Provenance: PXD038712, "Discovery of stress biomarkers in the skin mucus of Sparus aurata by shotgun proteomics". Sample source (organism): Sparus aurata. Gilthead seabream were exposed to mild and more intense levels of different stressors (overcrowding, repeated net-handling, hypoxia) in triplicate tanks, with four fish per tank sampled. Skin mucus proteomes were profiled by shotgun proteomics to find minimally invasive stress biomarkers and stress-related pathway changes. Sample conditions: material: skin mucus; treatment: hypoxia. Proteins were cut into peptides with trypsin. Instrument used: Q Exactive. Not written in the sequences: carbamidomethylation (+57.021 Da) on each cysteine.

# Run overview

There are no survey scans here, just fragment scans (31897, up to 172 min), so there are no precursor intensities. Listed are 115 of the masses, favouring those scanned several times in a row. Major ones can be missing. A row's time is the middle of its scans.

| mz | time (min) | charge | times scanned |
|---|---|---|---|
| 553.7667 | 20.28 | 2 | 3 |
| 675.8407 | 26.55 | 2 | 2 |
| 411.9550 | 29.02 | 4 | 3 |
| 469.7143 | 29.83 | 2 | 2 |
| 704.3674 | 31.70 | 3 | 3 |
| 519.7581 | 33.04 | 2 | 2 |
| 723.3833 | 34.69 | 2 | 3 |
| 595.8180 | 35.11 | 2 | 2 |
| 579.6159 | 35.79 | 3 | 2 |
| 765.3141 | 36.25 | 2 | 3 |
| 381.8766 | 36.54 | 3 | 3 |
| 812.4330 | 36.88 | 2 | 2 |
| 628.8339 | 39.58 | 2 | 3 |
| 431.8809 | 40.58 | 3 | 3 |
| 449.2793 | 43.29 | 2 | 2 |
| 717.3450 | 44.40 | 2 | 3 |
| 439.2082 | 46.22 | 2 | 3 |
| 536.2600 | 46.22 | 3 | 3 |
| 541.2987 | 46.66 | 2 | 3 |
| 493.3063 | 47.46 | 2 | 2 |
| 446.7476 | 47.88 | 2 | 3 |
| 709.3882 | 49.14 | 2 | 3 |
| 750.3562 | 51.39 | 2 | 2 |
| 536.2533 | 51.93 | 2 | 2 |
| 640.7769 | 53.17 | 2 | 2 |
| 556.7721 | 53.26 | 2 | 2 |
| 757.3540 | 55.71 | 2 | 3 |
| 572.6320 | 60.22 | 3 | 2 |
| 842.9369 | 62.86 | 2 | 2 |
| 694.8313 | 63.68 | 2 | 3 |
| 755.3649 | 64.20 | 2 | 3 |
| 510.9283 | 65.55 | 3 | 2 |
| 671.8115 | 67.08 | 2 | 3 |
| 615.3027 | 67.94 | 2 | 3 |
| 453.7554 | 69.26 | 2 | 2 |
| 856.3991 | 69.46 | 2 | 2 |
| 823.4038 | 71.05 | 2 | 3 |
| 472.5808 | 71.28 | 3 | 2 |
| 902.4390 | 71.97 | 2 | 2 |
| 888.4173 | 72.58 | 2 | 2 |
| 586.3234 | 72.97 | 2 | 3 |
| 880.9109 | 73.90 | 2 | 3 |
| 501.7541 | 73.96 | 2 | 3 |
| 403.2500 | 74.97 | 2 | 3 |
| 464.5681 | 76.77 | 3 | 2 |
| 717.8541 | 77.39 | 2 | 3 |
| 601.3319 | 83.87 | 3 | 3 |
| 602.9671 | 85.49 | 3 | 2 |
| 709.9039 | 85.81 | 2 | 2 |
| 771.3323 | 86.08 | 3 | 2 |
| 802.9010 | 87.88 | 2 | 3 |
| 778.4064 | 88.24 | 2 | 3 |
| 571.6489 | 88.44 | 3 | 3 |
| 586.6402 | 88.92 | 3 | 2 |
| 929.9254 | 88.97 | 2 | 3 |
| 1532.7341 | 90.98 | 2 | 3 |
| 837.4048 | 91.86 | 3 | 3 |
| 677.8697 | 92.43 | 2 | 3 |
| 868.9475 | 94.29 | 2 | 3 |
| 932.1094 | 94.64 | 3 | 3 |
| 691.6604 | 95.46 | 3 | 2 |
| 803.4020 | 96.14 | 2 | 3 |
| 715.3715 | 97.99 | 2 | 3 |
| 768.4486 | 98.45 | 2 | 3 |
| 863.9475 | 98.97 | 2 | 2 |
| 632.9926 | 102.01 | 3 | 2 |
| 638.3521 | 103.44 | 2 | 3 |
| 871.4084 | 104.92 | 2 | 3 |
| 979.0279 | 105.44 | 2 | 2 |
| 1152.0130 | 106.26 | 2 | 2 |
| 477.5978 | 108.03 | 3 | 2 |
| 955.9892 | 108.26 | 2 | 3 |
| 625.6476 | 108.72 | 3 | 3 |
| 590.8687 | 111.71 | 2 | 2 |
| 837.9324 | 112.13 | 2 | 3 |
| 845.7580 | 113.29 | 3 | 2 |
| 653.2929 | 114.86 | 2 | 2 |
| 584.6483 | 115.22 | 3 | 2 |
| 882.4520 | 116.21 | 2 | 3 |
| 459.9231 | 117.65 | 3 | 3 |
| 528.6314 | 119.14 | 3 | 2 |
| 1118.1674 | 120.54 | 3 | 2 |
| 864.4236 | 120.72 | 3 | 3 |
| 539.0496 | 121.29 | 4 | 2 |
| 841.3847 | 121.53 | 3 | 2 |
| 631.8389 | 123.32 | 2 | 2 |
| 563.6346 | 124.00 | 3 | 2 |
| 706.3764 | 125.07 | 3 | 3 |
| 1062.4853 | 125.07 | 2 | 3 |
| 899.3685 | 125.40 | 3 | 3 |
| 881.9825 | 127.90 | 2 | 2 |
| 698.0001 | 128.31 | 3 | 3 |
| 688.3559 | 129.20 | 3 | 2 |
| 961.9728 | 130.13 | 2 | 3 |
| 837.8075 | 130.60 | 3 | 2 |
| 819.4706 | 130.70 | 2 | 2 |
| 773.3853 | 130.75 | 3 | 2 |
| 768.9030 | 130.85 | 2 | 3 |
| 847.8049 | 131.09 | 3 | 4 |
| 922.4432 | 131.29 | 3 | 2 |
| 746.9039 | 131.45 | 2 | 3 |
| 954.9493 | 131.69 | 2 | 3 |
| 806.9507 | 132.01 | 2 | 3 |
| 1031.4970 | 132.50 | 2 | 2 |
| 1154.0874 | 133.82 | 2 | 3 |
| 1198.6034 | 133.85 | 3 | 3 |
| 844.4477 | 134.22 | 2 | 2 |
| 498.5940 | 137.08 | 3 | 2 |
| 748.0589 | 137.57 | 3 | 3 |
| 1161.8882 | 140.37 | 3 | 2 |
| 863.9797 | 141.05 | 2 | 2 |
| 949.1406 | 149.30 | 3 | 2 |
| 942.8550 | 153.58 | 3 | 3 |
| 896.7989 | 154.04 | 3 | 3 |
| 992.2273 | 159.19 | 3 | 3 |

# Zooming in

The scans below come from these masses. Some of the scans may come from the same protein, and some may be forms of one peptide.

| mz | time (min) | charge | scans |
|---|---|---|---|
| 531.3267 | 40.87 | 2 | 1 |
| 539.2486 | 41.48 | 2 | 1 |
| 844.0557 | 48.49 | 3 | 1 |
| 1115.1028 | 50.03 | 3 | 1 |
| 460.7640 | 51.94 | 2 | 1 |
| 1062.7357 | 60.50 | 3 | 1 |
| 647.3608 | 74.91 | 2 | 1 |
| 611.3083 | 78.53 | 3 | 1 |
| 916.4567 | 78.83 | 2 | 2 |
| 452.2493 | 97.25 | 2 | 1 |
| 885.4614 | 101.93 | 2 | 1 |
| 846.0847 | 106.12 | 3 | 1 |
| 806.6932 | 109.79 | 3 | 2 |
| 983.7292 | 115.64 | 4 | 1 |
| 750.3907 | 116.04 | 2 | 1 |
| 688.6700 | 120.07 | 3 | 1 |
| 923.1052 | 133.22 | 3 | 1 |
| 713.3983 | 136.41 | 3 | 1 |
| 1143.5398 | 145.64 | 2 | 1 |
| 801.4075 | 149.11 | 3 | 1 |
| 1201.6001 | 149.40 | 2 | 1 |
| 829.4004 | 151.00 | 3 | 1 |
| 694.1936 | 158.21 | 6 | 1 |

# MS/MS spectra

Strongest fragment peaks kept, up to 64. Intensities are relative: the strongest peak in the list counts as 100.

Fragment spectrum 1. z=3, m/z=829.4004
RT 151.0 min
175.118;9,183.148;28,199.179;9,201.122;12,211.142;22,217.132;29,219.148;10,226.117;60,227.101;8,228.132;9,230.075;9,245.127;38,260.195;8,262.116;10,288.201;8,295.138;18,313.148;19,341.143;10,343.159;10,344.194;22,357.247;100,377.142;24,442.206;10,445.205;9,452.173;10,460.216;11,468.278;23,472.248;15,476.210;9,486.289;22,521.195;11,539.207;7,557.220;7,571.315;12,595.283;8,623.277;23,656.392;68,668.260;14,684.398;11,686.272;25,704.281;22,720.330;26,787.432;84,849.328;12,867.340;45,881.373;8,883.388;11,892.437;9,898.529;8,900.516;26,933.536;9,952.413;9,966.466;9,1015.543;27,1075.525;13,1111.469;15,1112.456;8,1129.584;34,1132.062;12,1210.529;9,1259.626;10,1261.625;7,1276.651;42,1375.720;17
Proposed peptide: EDPQSFYPFVFNDIMGLEPIK
Match confidence: confident
Alternatives: none
Marked peaks: {"y2": 260.195, "y3": 357.247, "y4": 486.289, "y6": 656.392, "y7": 787.432, "y8": 900.516, "y9": 1015.543, "y10": 1129.584, "y11": 1276.651, "y12": 1375.720, "b5": 557.220, "b6": 704.281, "b7": 867.340, "b9": 1111.469, "b10": 1210.529, "y4-H2O": 468.278, "y11-NH3": 1259.626, "b4-H2O": 452.173, "b5-H2O": 539.207, "b6-H2O": 686.272, "b7-H2O": 849.328, "int(PI-CO)": 183.148, "int(PI)": 211.142, "int(PF-CO)": 217.132, "int(PQ)": 226.117, "int(EP)": 227.101, "int(ND)": 230.075, "int(PF)": 245.127, "int(FN)": 262.116, "int(PQS-H2O)": 295.138, "int(PQS)": 313.148, "int(DPQ)": 341.143, "int(NDI)": 343.159, "int(PFV)": 344.194, "int(FND)": 377.142, "int(PQSF)": 460.216, "int(VFND)": 476.210, "int(PQSFY)": 623.277, "int(PQSFYP)": 720.330}

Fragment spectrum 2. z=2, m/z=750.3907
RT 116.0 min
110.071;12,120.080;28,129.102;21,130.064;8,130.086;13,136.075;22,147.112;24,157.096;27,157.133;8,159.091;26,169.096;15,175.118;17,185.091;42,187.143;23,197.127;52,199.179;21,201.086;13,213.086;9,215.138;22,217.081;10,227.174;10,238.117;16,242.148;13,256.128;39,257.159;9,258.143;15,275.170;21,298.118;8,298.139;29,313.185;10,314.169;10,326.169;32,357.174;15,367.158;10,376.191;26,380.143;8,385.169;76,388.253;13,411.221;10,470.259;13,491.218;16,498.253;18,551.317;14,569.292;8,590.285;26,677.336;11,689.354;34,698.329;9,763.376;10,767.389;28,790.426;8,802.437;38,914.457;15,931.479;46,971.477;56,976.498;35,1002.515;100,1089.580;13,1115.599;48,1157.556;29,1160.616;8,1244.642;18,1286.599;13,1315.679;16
Proposed peptide: SPAEIAELVVDNSR
Match confidence: confident
Alternatives: none
Marked peaks: {"y1": 175.118, "y3": 376.191, "y4": 491.218, "y5": 590.285, "y6": 689.354, "y7": 802.437, "y8": 931.479, "y9": 1002.515, "y10": 1115.599, "y11": 1244.642, "y12": 1315.679, "b2": 185.091, "b3": 256.128, "b4": 385.169, "b5": 498.253, "b6": 569.292, "b7": 698.329, "y8-NH3": 914.457, "b3-H2O": 238.117, "b4-H2O": 367.158, "a2": 157.096, "a4": 357.174, "a5": 470.259, "int(PA)": 169.096, "int(AE)": 201.086, "int(PAE)": 298.139, "int(AEI)": 314.169, "int(PAEI)": 411.221}

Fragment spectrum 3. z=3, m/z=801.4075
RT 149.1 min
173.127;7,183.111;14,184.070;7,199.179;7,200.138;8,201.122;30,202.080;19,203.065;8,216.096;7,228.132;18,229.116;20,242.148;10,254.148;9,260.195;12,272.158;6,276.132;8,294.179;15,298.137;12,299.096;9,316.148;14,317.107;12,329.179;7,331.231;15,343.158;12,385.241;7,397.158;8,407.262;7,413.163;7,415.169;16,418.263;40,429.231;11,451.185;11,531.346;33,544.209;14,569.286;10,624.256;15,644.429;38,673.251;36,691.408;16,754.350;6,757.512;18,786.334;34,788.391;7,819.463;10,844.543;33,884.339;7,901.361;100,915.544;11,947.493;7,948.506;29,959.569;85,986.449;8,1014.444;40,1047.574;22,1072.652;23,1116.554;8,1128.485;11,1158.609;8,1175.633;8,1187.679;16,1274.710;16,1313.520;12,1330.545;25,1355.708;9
Proposed peptide: NYHEEIDINSDIDSLILSALK
Match confidence: confident
Alternatives: none
Marked peaks: {"y2": 260.195, "y3": 331.231, "y4": 418.263, "y5": 531.346, "y6": 644.429, "y7": 757.512, "y8": 844.543, "y9": 959.569, "y10": 1072.652, "y11": 1187.679, "y12": 1274.710, "b3": 415.169, "b4": 544.209, "b5": 673.251, "b6": 786.334, "b7": 901.361, "b7++": 451.185, "b8": 1014.444, "b9": 1128.485, "b11": 1330.545, "y4-NH3++": 201.122, "b3-H2O": 397.158, "b7-NH3": 884.339, "b11-NH3": 1313.520, "a8": 986.449, "int(NS-H2O)": 184.070, "int(NS)": 202.080, "int(SD)": 203.065, "int(ID)": 229.116, "int(LSA-H2O)": 254.148, "int(LSA)": 272.158, "int(SDI-H2O)": 298.137, "int(NSD-H2O)": 299.096, "int(SDI)": 316.148, "int(NSD)": 317.107, "int(ILSA)": 385.241, "int(IDSL)": 429.231}
Likely interfering peptide: LNDAFQVLSGALQVEQGNLLFK (3+), giving b2 228.132, y2 294.179, b3 343.158, y3 407.262, y6 691.408, b7 788.391, y7 819.463, y8 948.506, y9 1047.574, b11 1116.554, y10 1175.633

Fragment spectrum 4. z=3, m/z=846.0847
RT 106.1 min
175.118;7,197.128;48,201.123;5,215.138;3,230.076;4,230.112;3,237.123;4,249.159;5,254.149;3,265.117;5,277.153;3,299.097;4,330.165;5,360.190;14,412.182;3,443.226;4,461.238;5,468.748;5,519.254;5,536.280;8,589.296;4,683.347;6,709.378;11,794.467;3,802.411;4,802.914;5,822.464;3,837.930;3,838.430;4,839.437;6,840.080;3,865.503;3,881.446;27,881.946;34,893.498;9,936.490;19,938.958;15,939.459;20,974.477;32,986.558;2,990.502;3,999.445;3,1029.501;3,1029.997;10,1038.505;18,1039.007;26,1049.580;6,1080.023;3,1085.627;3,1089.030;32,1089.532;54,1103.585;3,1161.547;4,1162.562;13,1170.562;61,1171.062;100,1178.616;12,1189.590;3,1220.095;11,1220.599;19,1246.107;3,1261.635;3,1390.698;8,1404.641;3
Proposed peptide: unidentified

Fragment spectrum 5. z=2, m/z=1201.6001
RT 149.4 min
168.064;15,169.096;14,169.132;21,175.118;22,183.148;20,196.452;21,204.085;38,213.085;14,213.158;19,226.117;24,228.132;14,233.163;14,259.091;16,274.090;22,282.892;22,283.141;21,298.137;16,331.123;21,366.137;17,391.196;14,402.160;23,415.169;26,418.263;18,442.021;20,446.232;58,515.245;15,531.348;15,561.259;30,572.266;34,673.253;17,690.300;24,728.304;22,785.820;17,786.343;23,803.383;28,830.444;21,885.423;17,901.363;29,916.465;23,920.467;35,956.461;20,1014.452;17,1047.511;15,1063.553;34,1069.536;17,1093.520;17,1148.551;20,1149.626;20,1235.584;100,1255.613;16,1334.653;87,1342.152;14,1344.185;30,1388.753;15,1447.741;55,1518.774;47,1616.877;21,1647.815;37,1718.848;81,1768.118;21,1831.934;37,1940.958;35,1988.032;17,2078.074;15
Same neutral mass as scan 3, in a different charge state and at about the same time. Recurring here: that scan's b3, b5, b6, b7, b8, y4 and y5.
Proposed peptide: NYHEEIDINSDIDSLILSALK
Match confidence: fairly confident
Alternatives: none
Marked peaks: {"y4": 418.263, "y5": 531.348, "y13": 1388.753, "y15": 1616.877, "y18": 1988.032, "b3": 415.169, "b5": 673.253, "b6": 786.343, "b7": 901.363, "b8": 1014.452}

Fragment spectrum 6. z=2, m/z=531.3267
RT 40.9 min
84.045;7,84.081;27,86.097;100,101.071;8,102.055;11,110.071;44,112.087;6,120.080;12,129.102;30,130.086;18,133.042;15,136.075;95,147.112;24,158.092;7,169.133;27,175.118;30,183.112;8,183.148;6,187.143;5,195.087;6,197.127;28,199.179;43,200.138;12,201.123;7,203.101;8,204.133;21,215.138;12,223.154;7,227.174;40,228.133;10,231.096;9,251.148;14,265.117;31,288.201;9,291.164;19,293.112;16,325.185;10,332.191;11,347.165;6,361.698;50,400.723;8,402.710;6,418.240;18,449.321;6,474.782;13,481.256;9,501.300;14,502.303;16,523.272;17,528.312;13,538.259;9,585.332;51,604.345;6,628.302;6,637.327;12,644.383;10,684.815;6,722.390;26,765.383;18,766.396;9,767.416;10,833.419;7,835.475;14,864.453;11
Proposed peptide: ILLHGPVGAGK
Match confidence: confident
Alternatives: none
Marked peaks: {"y1": 147.112, "y2": 204.133, "y4": 332.191, "y6": 528.312, "y7": 585.332, "y8": 722.390, "y8++": 361.698, "y9": 835.475, "y9++": 418.240, "y10++": 474.782, "b2": 227.174, "y1-H2O": 129.102, "y1-NH3": 130.086, "a2": 199.179, "int(PV-CO)": 169.133, "int(HG)": 195.087, "int(PV)": 197.127, "int(LH-CO)": 223.154, "int(VGA)": 228.133, "int(LH)": 251.148, "int(PVGA)": 325.185, "Imm-K-NH3": 84.081, "Imm-L/I": 86.097, "Imm-H": 110.071}

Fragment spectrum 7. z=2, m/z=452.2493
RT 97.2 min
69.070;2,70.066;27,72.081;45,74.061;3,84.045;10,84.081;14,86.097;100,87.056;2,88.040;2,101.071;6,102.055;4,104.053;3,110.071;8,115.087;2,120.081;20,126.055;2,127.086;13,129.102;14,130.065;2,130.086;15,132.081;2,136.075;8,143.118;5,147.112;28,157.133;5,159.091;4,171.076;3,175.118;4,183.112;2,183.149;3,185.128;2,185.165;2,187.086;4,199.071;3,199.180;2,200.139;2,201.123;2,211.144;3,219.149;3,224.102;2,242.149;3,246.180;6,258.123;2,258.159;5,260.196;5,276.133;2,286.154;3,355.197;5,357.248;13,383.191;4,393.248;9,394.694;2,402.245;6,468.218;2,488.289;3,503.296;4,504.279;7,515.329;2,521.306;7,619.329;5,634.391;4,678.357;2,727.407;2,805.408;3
Proposed peptide: [Gln->pyro-Glu]-QSALQFVK
Match confidence: confident
Alternatives: none
Marked peaks: {"y1": 147.112, "y2": 246.180, "y3": 393.248, "y4": 521.306, "y5": 634.391, "b2": 199.071, "b4": 383.191, "y1-H2O": 129.102, "y1-NH3": 130.086, "y4-H2O": 503.296, "y4-NH3": 504.279, "a1": 84.045, "a2": 171.076, "a4": 355.197, "int(AL-CO)": 157.133, "int(AL)": 185.128, "int(LQ)": 242.149, "int(QF)": 276.133, "int(LQFV)": 488.289, "Imm-V": 72.081, "Imm-K-NH3": 84.081, "Imm-L/I": 86.097, "Imm-Q": 101.071, "Imm-F": 120.081}

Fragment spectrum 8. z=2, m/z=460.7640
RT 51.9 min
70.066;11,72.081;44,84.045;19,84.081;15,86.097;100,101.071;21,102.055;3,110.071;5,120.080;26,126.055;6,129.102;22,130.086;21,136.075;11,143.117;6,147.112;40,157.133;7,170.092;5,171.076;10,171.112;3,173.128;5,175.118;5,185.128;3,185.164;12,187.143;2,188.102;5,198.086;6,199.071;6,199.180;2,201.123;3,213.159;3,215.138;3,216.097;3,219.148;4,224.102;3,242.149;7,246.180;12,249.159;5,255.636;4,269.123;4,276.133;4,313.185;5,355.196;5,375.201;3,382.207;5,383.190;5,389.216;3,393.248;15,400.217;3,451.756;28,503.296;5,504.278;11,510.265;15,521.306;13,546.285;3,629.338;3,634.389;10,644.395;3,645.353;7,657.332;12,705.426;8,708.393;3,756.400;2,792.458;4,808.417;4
Relative to scan 7, this peptide measures about 17.03 Da heavier. Shared peaks include scan 7's y1, y2, y3, y4 and y5. Shifted by that mass: scan 7's b2 to 216.097, b4 to 400.217.
Proposed peptide: QSALQFVK
Match confidence: confident
Alternatives: none
Marked peaks: {"y1": 147.112, "y2": 246.180, "y3": 393.248, "y4": 521.306, "y5": 634.389, "y6": 705.426, "y7": 792.458, "b2": 216.097, "b4": 400.217, "y1-H2O": 129.102, "y1-NH3": 130.086, "y4-H2O": 503.296, "y4-NH3": 504.278, "b2-H2O": 198.086, "b2-NH3": 199.071, "b3-H2O": 269.123, "b4-H2O": 382.207, "b4-NH3": 383.190, "b5-H2O": 510.265, "b6-H2O": 657.332, "b7-H2O": 756.400, "a1": 101.071, "a2": 188.102, "precursor-H2O++": 451.756, "int(AL-CO)": 157.133, "int(AL)": 185.128, "int(LQ)": 242.149, "int(QF)": 276.133, "int(ALQ)": 313.185, "int(QFV)": 375.201, "int(LQF)": 389.216, "Imm-V": 72.081, "Imm-Q-NH3": 84.045, "Imm-K-NH3": 84.081, "Imm-L/I": 86.097, "Imm-F": 120.080}

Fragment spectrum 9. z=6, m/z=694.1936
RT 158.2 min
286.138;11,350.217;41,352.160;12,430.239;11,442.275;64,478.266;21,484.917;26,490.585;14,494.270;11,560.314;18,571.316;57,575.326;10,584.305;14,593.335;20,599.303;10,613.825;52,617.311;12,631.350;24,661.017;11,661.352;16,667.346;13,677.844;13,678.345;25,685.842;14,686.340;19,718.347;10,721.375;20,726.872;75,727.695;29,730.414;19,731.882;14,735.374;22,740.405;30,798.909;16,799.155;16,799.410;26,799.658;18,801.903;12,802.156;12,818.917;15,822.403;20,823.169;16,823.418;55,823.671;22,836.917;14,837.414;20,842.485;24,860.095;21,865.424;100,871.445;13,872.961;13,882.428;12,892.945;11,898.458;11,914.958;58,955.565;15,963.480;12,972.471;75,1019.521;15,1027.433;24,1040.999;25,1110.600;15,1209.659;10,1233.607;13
Proposed peptide: VHLGSVFMPHGLGHLLGIDVHDVGGYPEGVDRIDEPGLR
Match confidence: confident
Alternatives: none
Marked peaks: {"y4": 442.275, "y5": 571.316, "y6": 686.340, "y8++": 478.266, "y11++": 613.825, "y12++": 678.345, "y13++": 726.872, "y13+++": 484.917, "y15++": 836.917, "y16++": 865.424, "y17++": 914.958, "y18++": 972.471, "y19++": 1040.999, "y23+++": 822.403, "y24+++": 860.095, "b3": 350.217, "b5": 494.270, "b6": 593.335, "b7": 740.405, "b8": 871.445, "b14++": 735.374, "b14+++": 490.585, "b19+++": 661.017, "b6-H2O": 575.326, "int(GID)": 286.138, "int(DVH)": 352.160, "int(PHGLGH)": 599.303, "b19+++ isotope": 661.352, "y15++ isotope": 837.414}

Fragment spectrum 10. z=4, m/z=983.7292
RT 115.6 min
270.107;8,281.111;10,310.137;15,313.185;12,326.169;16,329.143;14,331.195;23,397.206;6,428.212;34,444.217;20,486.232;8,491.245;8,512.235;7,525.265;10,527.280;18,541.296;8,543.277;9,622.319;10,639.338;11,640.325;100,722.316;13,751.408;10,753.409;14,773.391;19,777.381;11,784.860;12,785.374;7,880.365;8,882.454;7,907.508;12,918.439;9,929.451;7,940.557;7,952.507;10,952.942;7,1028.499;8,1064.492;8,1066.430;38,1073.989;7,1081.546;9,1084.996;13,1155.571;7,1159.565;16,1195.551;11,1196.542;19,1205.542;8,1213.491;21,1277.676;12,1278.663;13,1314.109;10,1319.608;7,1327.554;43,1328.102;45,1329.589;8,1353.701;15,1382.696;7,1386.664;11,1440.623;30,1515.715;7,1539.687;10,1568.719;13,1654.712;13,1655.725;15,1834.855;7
Proposed peptide: unassigned

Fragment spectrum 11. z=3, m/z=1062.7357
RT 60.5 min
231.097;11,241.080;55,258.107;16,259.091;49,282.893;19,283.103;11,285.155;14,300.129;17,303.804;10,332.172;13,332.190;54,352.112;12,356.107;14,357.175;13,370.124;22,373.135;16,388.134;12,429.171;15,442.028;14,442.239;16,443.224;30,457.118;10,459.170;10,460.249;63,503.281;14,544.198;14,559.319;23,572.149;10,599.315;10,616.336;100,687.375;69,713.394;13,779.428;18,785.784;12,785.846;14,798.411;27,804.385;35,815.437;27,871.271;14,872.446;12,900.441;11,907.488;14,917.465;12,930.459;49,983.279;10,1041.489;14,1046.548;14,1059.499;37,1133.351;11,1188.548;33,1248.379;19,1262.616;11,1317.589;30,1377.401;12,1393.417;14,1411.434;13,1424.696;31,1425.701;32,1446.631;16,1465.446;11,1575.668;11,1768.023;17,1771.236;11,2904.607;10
Proposed peptide: GNQEDDDDEDDYAEEEEEEDQAGVQGQK
Match confidence: confident
Alternatives: none
Marked peaks: {"y3": 332.190, "y4": 460.249, "y5": 559.319, "y6": 616.336, "y7": 687.375, "y8": 815.437, "y9": 930.459, "y10": 1059.499, "y11": 1188.548, "y12": 1317.589, "y13": 1446.631, "y14": 1575.668, "b3": 300.129, "b4": 429.171, "b5": 544.198, "b10": 1133.351, "b11": 1248.379, "b12": 1411.434, "y4-H2O": 442.239, "y4-NH3": 443.224, "y6-NH3": 599.315, "y8-NH3": 798.411, "y10-H2O": 1041.489, "b3-NH3": 283.103, "b8-H2O": 871.271, "b12-H2O": 1393.417, "b13-NH3": 1465.446, "int(EE-CO)": 231.097, "int(EE-H2O)": 241.080, "int(QE)": 258.107, "int(EE)": 259.091, "int(GVQ)": 285.155, "int(EEE-H2O)": 370.124, "int(QED)": 373.135, "int(EEE)": 388.134, "int(AEEE)": 459.170}

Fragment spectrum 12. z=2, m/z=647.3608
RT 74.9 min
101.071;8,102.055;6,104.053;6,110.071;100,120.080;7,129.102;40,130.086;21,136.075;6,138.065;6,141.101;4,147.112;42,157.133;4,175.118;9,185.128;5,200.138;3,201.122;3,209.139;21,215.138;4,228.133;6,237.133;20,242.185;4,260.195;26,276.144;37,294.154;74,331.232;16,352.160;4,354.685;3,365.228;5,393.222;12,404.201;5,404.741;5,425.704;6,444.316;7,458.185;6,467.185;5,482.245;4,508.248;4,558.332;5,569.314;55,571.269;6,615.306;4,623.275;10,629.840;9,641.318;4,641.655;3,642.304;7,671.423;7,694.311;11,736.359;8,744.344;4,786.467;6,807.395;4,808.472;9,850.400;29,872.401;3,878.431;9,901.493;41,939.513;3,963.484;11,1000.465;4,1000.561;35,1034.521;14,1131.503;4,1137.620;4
Proposed peptide: GVHVDDINLALK
Match confidence: confident
Alternatives: none
Marked peaks: {"y1": 147.112, "y2": 260.195, "y3": 331.232, "y4": 444.316, "y7": 786.467, "y8": 901.493, "y9": 1000.561, "y10": 1137.620, "y10++": 569.314, "b3": 294.154, "b4": 393.222, "b5": 508.248, "b6": 623.275, "b7": 736.359, "b8": 850.400, "b8++": 425.704, "b9": 963.484, "b9++": 482.245, "b10": 1034.521, "y1-NH3": 130.086, "y2-H2O": 242.185, "b3-H2O": 276.144, "a2": 129.102, "a4": 365.228, "int(LA-CO)": 157.133, "int(LA)": 185.128, "int(IN-CO)": 200.138, "int(VH-CO)": 209.139, "int(IN)": 228.133, "int(VH)": 237.133, "int(HVD)": 352.160, "int(DDIN)": 458.185, "int(HVDD)": 467.185, "Imm-H": 110.071}
Likely interfering peptide: RSELEEQQMHLNVGLR (3+), giving y1 175.118, y5 558.332, b5 615.306, b6 744.344, y7 808.472, b7 872.401, y8 939.513, b8 1000.465, b9 1131.503

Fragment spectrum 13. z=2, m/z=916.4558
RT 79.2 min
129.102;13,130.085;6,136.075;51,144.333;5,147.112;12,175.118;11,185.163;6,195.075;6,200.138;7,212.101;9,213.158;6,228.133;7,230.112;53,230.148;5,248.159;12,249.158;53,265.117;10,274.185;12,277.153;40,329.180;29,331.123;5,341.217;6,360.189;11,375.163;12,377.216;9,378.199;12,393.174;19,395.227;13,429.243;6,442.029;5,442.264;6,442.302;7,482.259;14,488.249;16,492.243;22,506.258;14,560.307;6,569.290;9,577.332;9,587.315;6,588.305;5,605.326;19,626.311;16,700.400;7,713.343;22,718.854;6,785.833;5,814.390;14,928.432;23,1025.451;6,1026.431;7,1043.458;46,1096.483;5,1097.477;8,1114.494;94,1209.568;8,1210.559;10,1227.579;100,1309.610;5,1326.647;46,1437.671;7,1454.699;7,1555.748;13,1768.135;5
Proposed peptide: IYTQVLADNTSGSSFTK
Match confidence: confident
Alternatives: none
Marked peaks: {"y1": 147.112, "y2": 248.159, "y3": 395.227, "y4": 482.259, "y5": 569.290, "y6": 626.311, "y7": 713.343, "y8": 814.390, "y9": 928.432, "y10": 1043.458, "y11": 1114.494, "y12": 1227.579, "y13": 1326.647, "y14": 1454.699, "y15": 1555.748, "b2": 277.153, "b3": 378.199, "b4": 506.258, "b5": 605.326, "b14": 1437.671, "y1-H2O": 129.102, "y1-NH3": 130.085, "y2-H2O": 230.148, "y3-H2O": 377.216, "y10-H2O": 1025.451, "y10-NH3": 1026.431, "y11-H2O": 1096.483, "y11-NH3": 1097.477, "y12-H2O": 1209.568, "y12-NH3": 1210.559, "y13-NH3": 1309.610, "y14-H2O++": 718.854, "b3-H2O": 360.189, "b4-H2O": 488.249, "b5-H2O": 587.315, "b5-NH3": 588.305, "b6-H2O": 700.400, "a2": 249.158, "a5": 577.332, "int(VL-CO)": 185.163, "int(QV-CO)": 200.138, "int(TQ-H2O)": 212.101, "int(VL)": 213.158, "int(QV)": 228.133, "int(TQ)": 230.112, "int(YT)": 265.117, "int(TQV)": 329.180, "int(DNT)": 331.123, "int(QVL)": 341.217, "int(YTQ-H2O)": 375.163, "int(YTQ)": 393.174, "int(TQVL)": 442.264, "int(YTQV)": 492.243, "Imm-Y": 136.075}

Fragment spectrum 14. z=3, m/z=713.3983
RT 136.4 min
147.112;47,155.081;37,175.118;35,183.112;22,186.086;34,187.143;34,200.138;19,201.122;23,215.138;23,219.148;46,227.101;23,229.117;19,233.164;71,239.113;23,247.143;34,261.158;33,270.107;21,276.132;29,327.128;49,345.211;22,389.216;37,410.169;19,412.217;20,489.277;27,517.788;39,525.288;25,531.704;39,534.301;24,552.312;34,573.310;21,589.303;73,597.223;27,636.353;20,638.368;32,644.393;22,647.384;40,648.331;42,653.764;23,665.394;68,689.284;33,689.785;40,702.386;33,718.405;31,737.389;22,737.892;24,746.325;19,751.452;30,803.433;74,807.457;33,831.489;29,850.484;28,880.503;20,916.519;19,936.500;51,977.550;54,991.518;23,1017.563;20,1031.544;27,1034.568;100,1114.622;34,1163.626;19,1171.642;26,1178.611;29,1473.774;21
Proposed peptide: HTVTLIPGDGIGPELLNHVR
Match confidence: confident
Alternatives: none
Marked peaks: {"y1": 175.118, "y4": 525.288, "y5": 638.368, "y6": 751.452, "y7": 880.503, "y8": 977.550, "y8++": 489.277, "y9": 1034.568, "y9++": 517.788, "y14": 1473.774, "y14++": 737.389, "b2": 239.113, "b5": 552.312, "b6": 665.394, "b10": 991.518, "b5-H2O": 534.301, "b6-H2O": 647.384, "int(PGD)": 270.107, "int(PGDG)": 327.128, "y14++ isotope": 737.892}

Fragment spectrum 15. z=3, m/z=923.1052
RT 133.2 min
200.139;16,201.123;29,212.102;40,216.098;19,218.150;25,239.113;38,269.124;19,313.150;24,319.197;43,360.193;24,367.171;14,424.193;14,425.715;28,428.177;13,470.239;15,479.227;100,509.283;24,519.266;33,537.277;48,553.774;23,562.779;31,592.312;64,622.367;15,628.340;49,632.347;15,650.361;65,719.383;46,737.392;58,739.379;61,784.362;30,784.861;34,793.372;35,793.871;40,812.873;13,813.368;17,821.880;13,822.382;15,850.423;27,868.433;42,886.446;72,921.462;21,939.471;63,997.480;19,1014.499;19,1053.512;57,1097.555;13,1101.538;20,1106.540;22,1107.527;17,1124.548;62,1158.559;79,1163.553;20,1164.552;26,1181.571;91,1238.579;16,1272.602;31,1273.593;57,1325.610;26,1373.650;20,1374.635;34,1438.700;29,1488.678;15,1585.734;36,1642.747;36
Proposed peptide: unknown

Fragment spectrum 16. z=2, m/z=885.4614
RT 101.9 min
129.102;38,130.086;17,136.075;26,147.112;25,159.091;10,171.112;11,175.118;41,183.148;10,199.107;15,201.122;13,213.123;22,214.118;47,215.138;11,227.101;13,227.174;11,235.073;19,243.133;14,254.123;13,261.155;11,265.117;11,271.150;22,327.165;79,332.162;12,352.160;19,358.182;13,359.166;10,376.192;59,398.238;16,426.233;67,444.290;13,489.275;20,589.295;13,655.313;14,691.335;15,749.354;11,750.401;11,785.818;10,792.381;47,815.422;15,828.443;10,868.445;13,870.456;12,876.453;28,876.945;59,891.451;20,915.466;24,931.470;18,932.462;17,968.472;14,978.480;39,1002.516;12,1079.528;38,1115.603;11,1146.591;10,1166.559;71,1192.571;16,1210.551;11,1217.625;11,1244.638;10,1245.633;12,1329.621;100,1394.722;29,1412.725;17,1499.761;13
Relative to scan 2, the neutral mass is about 270.14 Da heavier. The peaks in common include that scan's y1, y3, y8, y9, y10 and y11. Shifted by that mass: scan 2's b4 to 655.313 (b6 here), b7 to 968.472 (b9 here).
Proposed peptide: NRSPAEIAELVVDNSR
Match confidence: confident
Alternatives: none
Marked peaks: {"y1": 175.118, "y3": 376.192, "y8": 931.470, "y9": 1002.516, "y10": 1115.603, "y11": 1244.638, "y13": 1412.725, "y14": 1499.761, "y15++": 828.443, "b2": 271.150, "b3": 358.182, "b6": 655.313, "b9": 968.472, "b13": 1394.722, "y3-NH3": 359.166, "b2-NH3": 254.123, "precursor-H2O++": 876.453, "precursor-NH3++": 876.945, "y11 isotope": 1245.633}

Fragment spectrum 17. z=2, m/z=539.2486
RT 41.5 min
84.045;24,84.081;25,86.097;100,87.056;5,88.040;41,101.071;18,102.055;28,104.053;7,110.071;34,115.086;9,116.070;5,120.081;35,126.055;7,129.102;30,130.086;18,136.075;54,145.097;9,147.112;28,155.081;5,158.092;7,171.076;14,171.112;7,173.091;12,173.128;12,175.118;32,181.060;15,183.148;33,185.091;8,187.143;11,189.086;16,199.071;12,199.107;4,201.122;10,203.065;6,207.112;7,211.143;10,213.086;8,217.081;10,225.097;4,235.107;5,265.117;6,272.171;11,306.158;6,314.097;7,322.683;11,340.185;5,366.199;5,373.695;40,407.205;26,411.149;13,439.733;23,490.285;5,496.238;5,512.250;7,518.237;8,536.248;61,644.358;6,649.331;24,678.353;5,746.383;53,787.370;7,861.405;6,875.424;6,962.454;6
Proposed peptide: ESDPIETMR
Match confidence: confident
Alternatives: none
Marked peaks: {"y1": 175.118, "y2": 306.158, "y3": 407.205, "y4": 536.248, "y5": 649.331, "y6": 746.383, "y6++": 373.695, "y7": 861.405, "b2": 217.081, "y1-NH3": 158.092, "y4-H2O": 518.237, "b2-H2O": 199.071, "b3-H2O": 314.097, "b4-H2O": 411.149, "a1": 102.055, "a2": 189.086, "int(PI-CO)": 183.148, "int(DP-CO)": 185.091, "int(SD)": 203.065, "int(PI)": 211.143, "int(DP)": 213.086, "int(PIE)": 340.185, "Imm-E-H2O": 84.045, "Imm-L/I": 86.097, "Imm-D": 88.040, "Imm-M": 104.053}

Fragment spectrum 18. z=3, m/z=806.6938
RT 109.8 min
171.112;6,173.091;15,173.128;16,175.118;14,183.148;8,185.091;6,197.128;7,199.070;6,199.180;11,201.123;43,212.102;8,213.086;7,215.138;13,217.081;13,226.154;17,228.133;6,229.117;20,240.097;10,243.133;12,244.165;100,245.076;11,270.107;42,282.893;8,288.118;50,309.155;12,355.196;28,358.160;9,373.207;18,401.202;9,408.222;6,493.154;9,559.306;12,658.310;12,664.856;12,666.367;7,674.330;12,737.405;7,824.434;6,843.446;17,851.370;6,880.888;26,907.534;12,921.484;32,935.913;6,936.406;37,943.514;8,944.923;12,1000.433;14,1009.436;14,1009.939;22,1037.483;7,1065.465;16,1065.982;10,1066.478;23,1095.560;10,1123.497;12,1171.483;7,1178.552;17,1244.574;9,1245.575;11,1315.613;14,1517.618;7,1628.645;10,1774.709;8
Proposed peptide: ATDLEQGDSWHLEFDDSVEPK
Match confidence: confident
Alternatives: none
Marked peaks: {"y2": 244.165, "y3": 373.207, "y5": 559.306, "y6": 674.330, "y9": 1065.465, "y10": 1178.552, "y11": 1315.613, "y15++": 880.888, "y16++": 944.923, "y17++": 1009.436, "y18++": 1065.982, "y19++": 1123.497, "b2": 173.091, "b3": 288.118, "b4": 401.202, "y2-H2O": 226.154, "y3-H2O": 355.196, "y16-H2O++": 935.913, "y16-NH3++": 936.406, "y17-H2O++": 1000.433, "b3-H2O": 270.107, "int(TD-H2O)": 199.070, "int(DL-CO)": 201.123, "int(LE-CO)": 215.138, "int(TD)": 217.081, "int(DL)": 229.117, "int(LE)": 243.133, "int(DLE)": 358.160, "y17++ isotope": 1009.939, "y18++ isotope": 1066.478}

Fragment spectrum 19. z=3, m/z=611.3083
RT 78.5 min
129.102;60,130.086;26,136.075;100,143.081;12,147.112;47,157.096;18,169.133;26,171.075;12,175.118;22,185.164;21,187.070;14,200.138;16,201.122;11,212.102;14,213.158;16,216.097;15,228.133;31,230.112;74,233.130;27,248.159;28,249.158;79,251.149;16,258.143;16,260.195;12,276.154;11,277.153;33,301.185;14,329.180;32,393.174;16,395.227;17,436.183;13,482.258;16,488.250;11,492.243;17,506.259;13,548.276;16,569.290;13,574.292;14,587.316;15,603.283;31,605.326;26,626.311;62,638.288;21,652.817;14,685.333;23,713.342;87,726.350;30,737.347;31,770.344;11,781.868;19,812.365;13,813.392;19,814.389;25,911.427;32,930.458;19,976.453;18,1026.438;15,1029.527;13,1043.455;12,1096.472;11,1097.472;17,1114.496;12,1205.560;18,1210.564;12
The same neutral mass as scan 13, at another charge. Recurring here: scan 13's y3, y4, y5, y6, y7, y8, y10 and y11.
Proposed peptide: IYTQVLADNTSGSSFTK
Match confidence: confident
Alternatives: none
Marked peaks: {"y1": 147.112, "y2": 248.159, "y3": 395.227, "y4": 482.258, "y5": 569.290, "y6": 626.311, "y7": 713.342, "y8": 814.389, "y10": 1043.455, "y11": 1114.496, "b2": 277.153, "b4": 506.259, "b5": 605.326, "y1-H2O": 129.102, "y1-NH3": 130.086, "y10-NH3": 1026.438, "y11-NH3": 1097.472, "b4-H2O": 488.250, "b5-H2O": 587.316, "a2": 249.158, "int(VL-CO)": 185.164, "int(AD)": 187.070, "int(QV-CO)": 200.138, "int(TQ-H2O)": 212.102, "int(VL)": 213.158, "int(NT)": 216.097, "int(QV)": 228.133, "int(TQ)": 230.112, "int(TQV)": 329.180, "int(YTQ)": 393.174, "int(YTQV)": 492.243, "Imm-Y": 136.075}

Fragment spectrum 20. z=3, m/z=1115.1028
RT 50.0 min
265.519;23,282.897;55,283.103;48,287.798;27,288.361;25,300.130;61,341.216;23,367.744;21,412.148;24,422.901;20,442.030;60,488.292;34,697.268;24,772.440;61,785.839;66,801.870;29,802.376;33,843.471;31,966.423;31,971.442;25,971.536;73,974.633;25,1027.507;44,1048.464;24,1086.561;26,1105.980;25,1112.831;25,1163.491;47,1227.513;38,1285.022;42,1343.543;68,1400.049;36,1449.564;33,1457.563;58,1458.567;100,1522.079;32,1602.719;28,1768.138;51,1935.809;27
Proposed peptide: GNQEDDDDEDDYAEEEEEEDQAGVQGQKR selected as M+1
Match confidence: fairly confident
Alternatives: none
Marked peaks: {"y4": 488.292, "y7": 772.440, "y8": 843.471, "y9": 971.536, "y10": 1086.561, "y14": 1602.719, "y14++": 801.870, "y17++": 966.423, "y21++": 1227.513, "y22++": 1285.022, "y24++": 1400.049, "y25++": 1457.563, "y26++": 1522.079, "b3": 300.130, "b3-NH3": 283.103, "b4-NH3": 412.148, "y14++ isotope": 802.376}

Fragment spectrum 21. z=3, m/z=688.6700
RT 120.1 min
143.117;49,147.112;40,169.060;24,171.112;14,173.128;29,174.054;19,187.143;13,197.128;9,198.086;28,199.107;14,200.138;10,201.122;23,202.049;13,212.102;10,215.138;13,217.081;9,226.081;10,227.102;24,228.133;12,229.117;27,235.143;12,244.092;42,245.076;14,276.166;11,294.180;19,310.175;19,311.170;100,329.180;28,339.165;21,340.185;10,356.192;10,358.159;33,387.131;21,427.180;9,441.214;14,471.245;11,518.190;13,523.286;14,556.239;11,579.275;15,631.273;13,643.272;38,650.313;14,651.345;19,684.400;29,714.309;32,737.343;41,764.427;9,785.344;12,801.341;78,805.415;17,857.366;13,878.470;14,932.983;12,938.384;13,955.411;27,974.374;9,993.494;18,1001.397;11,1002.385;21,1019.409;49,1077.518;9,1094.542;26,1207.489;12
Proposed peptide: IDEICPEITDNLQNVYK
Match confidence: confident
Alternatives: none
Marked peaks: {"y1": 147.112, "y2": 310.175, "y4": 523.286, "y5": 651.345, "y6": 764.427, "y7": 878.470, "y8": 993.494, "y9": 1094.542, "b2": 229.117, "b3": 358.159, "b4": 471.245, "b5": 631.273, "b7": 857.366, "y9-NH3": 1077.518, "a2": 201.122, "int(PEI)": 340.185, "int(NLQ)": 356.192, "int(CPE)": 387.131, "int(DEIC)": 518.190}

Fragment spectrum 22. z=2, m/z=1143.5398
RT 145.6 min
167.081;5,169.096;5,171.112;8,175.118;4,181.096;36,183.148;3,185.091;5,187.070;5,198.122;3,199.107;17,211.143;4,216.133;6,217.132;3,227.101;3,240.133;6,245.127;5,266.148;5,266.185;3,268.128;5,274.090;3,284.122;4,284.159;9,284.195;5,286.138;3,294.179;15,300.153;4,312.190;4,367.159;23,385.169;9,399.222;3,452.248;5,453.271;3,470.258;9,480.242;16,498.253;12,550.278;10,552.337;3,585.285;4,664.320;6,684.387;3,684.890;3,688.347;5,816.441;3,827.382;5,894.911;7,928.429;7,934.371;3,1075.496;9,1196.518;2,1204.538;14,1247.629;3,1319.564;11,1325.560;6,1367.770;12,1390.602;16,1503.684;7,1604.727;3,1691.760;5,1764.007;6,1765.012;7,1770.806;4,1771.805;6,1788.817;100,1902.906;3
Proposed peptide: GEPTIPSTLADEFTYNPFMR
Match confidence: confident
Alternatives: none
Marked peaks: {"y1": 175.118, "y4": 550.278, "y5": 664.320, "y6": 827.382, "y7": 928.429, "y8": 1075.496, "y9": 1204.538, "y10": 1319.564, "y11": 1390.602, "y12": 1503.684, "y13": 1604.727, "y14": 1691.760, "y15": 1788.817, "y15++": 894.911, "b2": 187.070, "b3": 284.122, "b4": 385.169, "b5": 498.253, "y15-H2O": 1770.806, "b4-H2O": 367.159, "b5-H2O": 480.242, "a5": 470.258, "int(PS-H2O)": 167.081, "int(PT-CO)": 171.112, "int(PT-H2O)": 181.096, "int(IP-CO)": 183.148, "int(PS)": 185.091, "int(PT)": 199.107, "int(IP)": 211.143, "int(PF-CO)": 217.132, "int(EP)": 227.101, "int(PF)": 245.127, "int(PST-H2O)": 268.128, "int(PST)": 286.138, "int(PTI-H2O)": 294.179, "int(LAD)": 300.153, "int(PTI)": 312.190, "int(TIPS)": 399.222, "int(PSTLAD)": 585.285, "y15-H2O isotope": 1771.805}

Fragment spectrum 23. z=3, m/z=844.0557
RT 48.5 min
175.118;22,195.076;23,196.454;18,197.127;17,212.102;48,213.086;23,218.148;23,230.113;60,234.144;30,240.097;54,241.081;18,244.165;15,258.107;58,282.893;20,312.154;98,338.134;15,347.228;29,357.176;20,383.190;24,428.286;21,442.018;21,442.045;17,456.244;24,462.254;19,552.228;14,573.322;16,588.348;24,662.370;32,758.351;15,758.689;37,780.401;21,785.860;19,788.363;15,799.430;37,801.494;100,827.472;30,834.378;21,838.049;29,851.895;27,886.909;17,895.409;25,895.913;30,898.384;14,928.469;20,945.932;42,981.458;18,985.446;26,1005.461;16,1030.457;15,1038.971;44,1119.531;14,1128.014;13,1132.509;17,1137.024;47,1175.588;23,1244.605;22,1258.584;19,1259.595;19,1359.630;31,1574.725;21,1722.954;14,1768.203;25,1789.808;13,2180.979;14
Proposed peptide: QEPVDATSGASQDSTQEHSLDLSK
Match confidence: confident
Alternatives: none
Marked peaks: {"y2": 234.144, "y3": 347.228, "y4": 462.254, "y6": 662.370, "y7": 799.430, "y8": 928.469, "y11": 1244.605, "y12": 1359.630, "y14": 1574.725, "y16++": 851.895, "y17": 1789.808, "y17++": 895.409, "y18++": 945.932, "y19++": 981.458, "y20++": 1038.971, "y22++": 1137.024, "y22+++": 758.351, "b2": 258.107, "y20-NH3++": 1030.457, "y22-H2O++": 1128.014, "b2-H2O": 240.097, "b2-NH3": 241.081, "b3-NH3": 338.134, "b5-NH3": 552.228, "a2": 230.113, "precursor-H2O+++": 838.049, "int(PV)": 197.127, "int(PVD)": 312.154, "int(PVDA)": 383.190, "y22+++ isotope": 758.689, "y17++ isotope": 895.913}

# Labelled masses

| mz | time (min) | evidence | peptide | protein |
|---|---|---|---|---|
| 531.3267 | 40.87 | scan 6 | ILLHGPVGAGK | Interferon-induced protein 44-like (A0A671TXC7) |
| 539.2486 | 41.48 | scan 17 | ESDPIETMR | HAGH |
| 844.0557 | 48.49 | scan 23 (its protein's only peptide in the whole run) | QEPVDATSGASQDSTQEHSLDLSK | CASZ1 (rests on one peptide) |
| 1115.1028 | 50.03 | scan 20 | GNQEDDDDEDDYAEEEEEEDQAGVQGQKR selected as M+1 | ANP32E |
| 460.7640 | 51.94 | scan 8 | QSALQFVK | Interferon-induced protein 44-like (A0A671TXC7) |
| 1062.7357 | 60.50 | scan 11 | GNQEDDDDEDDYAEEEEEEDQAGVQGQK | ANP32E |
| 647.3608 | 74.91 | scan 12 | GVHVDDINLALK | Interferon-induced protein 44-like (A0A671TXC7) |
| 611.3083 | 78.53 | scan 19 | IYTQVLADNTSGSSFTK | Interferon-induced protein 44-like (A0A671TXC7) |
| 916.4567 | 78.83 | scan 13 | IYTQVLADNTSGSSFTK | Interferon-induced protein 44-like (A0A671TXC7) |
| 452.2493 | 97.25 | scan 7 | [Gln->pyro-Glu]-QSALQFVK | Interferon-induced protein 44-like (A0A671TXC7) |
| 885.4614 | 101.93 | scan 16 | NRSPAEIAELVVDNSR | ANP32E |
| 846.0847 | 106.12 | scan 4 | unassigned | - |
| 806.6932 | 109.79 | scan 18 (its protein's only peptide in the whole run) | ATDLEQGDSWHLEFDDSVEPK | Receptor-transporting protein 3-like (A0A671Z3Q6) (rests on one peptide) |
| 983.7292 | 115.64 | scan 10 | unassigned | - |
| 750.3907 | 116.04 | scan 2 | SPAEIAELVVDNSR | ANP32E |
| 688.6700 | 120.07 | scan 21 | IDEICPEITDNLQNVYK | Interferon-induced protein 44-like (A0A671TXC7) |
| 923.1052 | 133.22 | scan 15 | unassigned | - |
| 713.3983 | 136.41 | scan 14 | HTVTLIPGDGIGPELLNHVR | IDH3G |
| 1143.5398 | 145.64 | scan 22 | GEPTIPSTLADEFTYNPFMR | HAGH |
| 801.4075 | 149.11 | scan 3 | NYHEEIDINSDIDSLILSALK | Interferon-induced protein 44-like (A0A671TXC7) |
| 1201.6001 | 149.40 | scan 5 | NYHEEIDINSDIDSLILSALK | Interferon-induced protein 44-like (A0A671TXC7) |
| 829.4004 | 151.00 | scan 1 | EDPQSFYPFVFNDIMGLEPIK | Interferon-induced protein 44-like (A0A671TXC7) |
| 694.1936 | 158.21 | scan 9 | VHLGSVFMPHGLGHLLGIDVHDVGGYPEGVDRIDEPGLR | PEPD |

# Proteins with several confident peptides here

- Scans 1, 3, 5, 6, 7, 8, 12, 13, 19 and 21: 7 peptides of Interferon-induced protein 44-like (LOC115574114, A0A671TXC7). These scans cover residues 10-17, 30-40, 55-71, 81-113, 189-205 and 232-252 of its 276 residues.
- Scans 2, 11, 16 and 20: 4 peptides of Acidic leucine-rich nuclear phosphoprotein 32 family member (ANP32E, A0A671UMS9). These scans cover residues 13-28 and 204-232 of its 250 residues.
- Scans 17 and 22: 2 peptides of Hydroxyacylglutathione hydrolase, mitochondrial (HAGH, A0A671YDA6). These scans cover residues 189-208 and 220-228 of its 242 residues.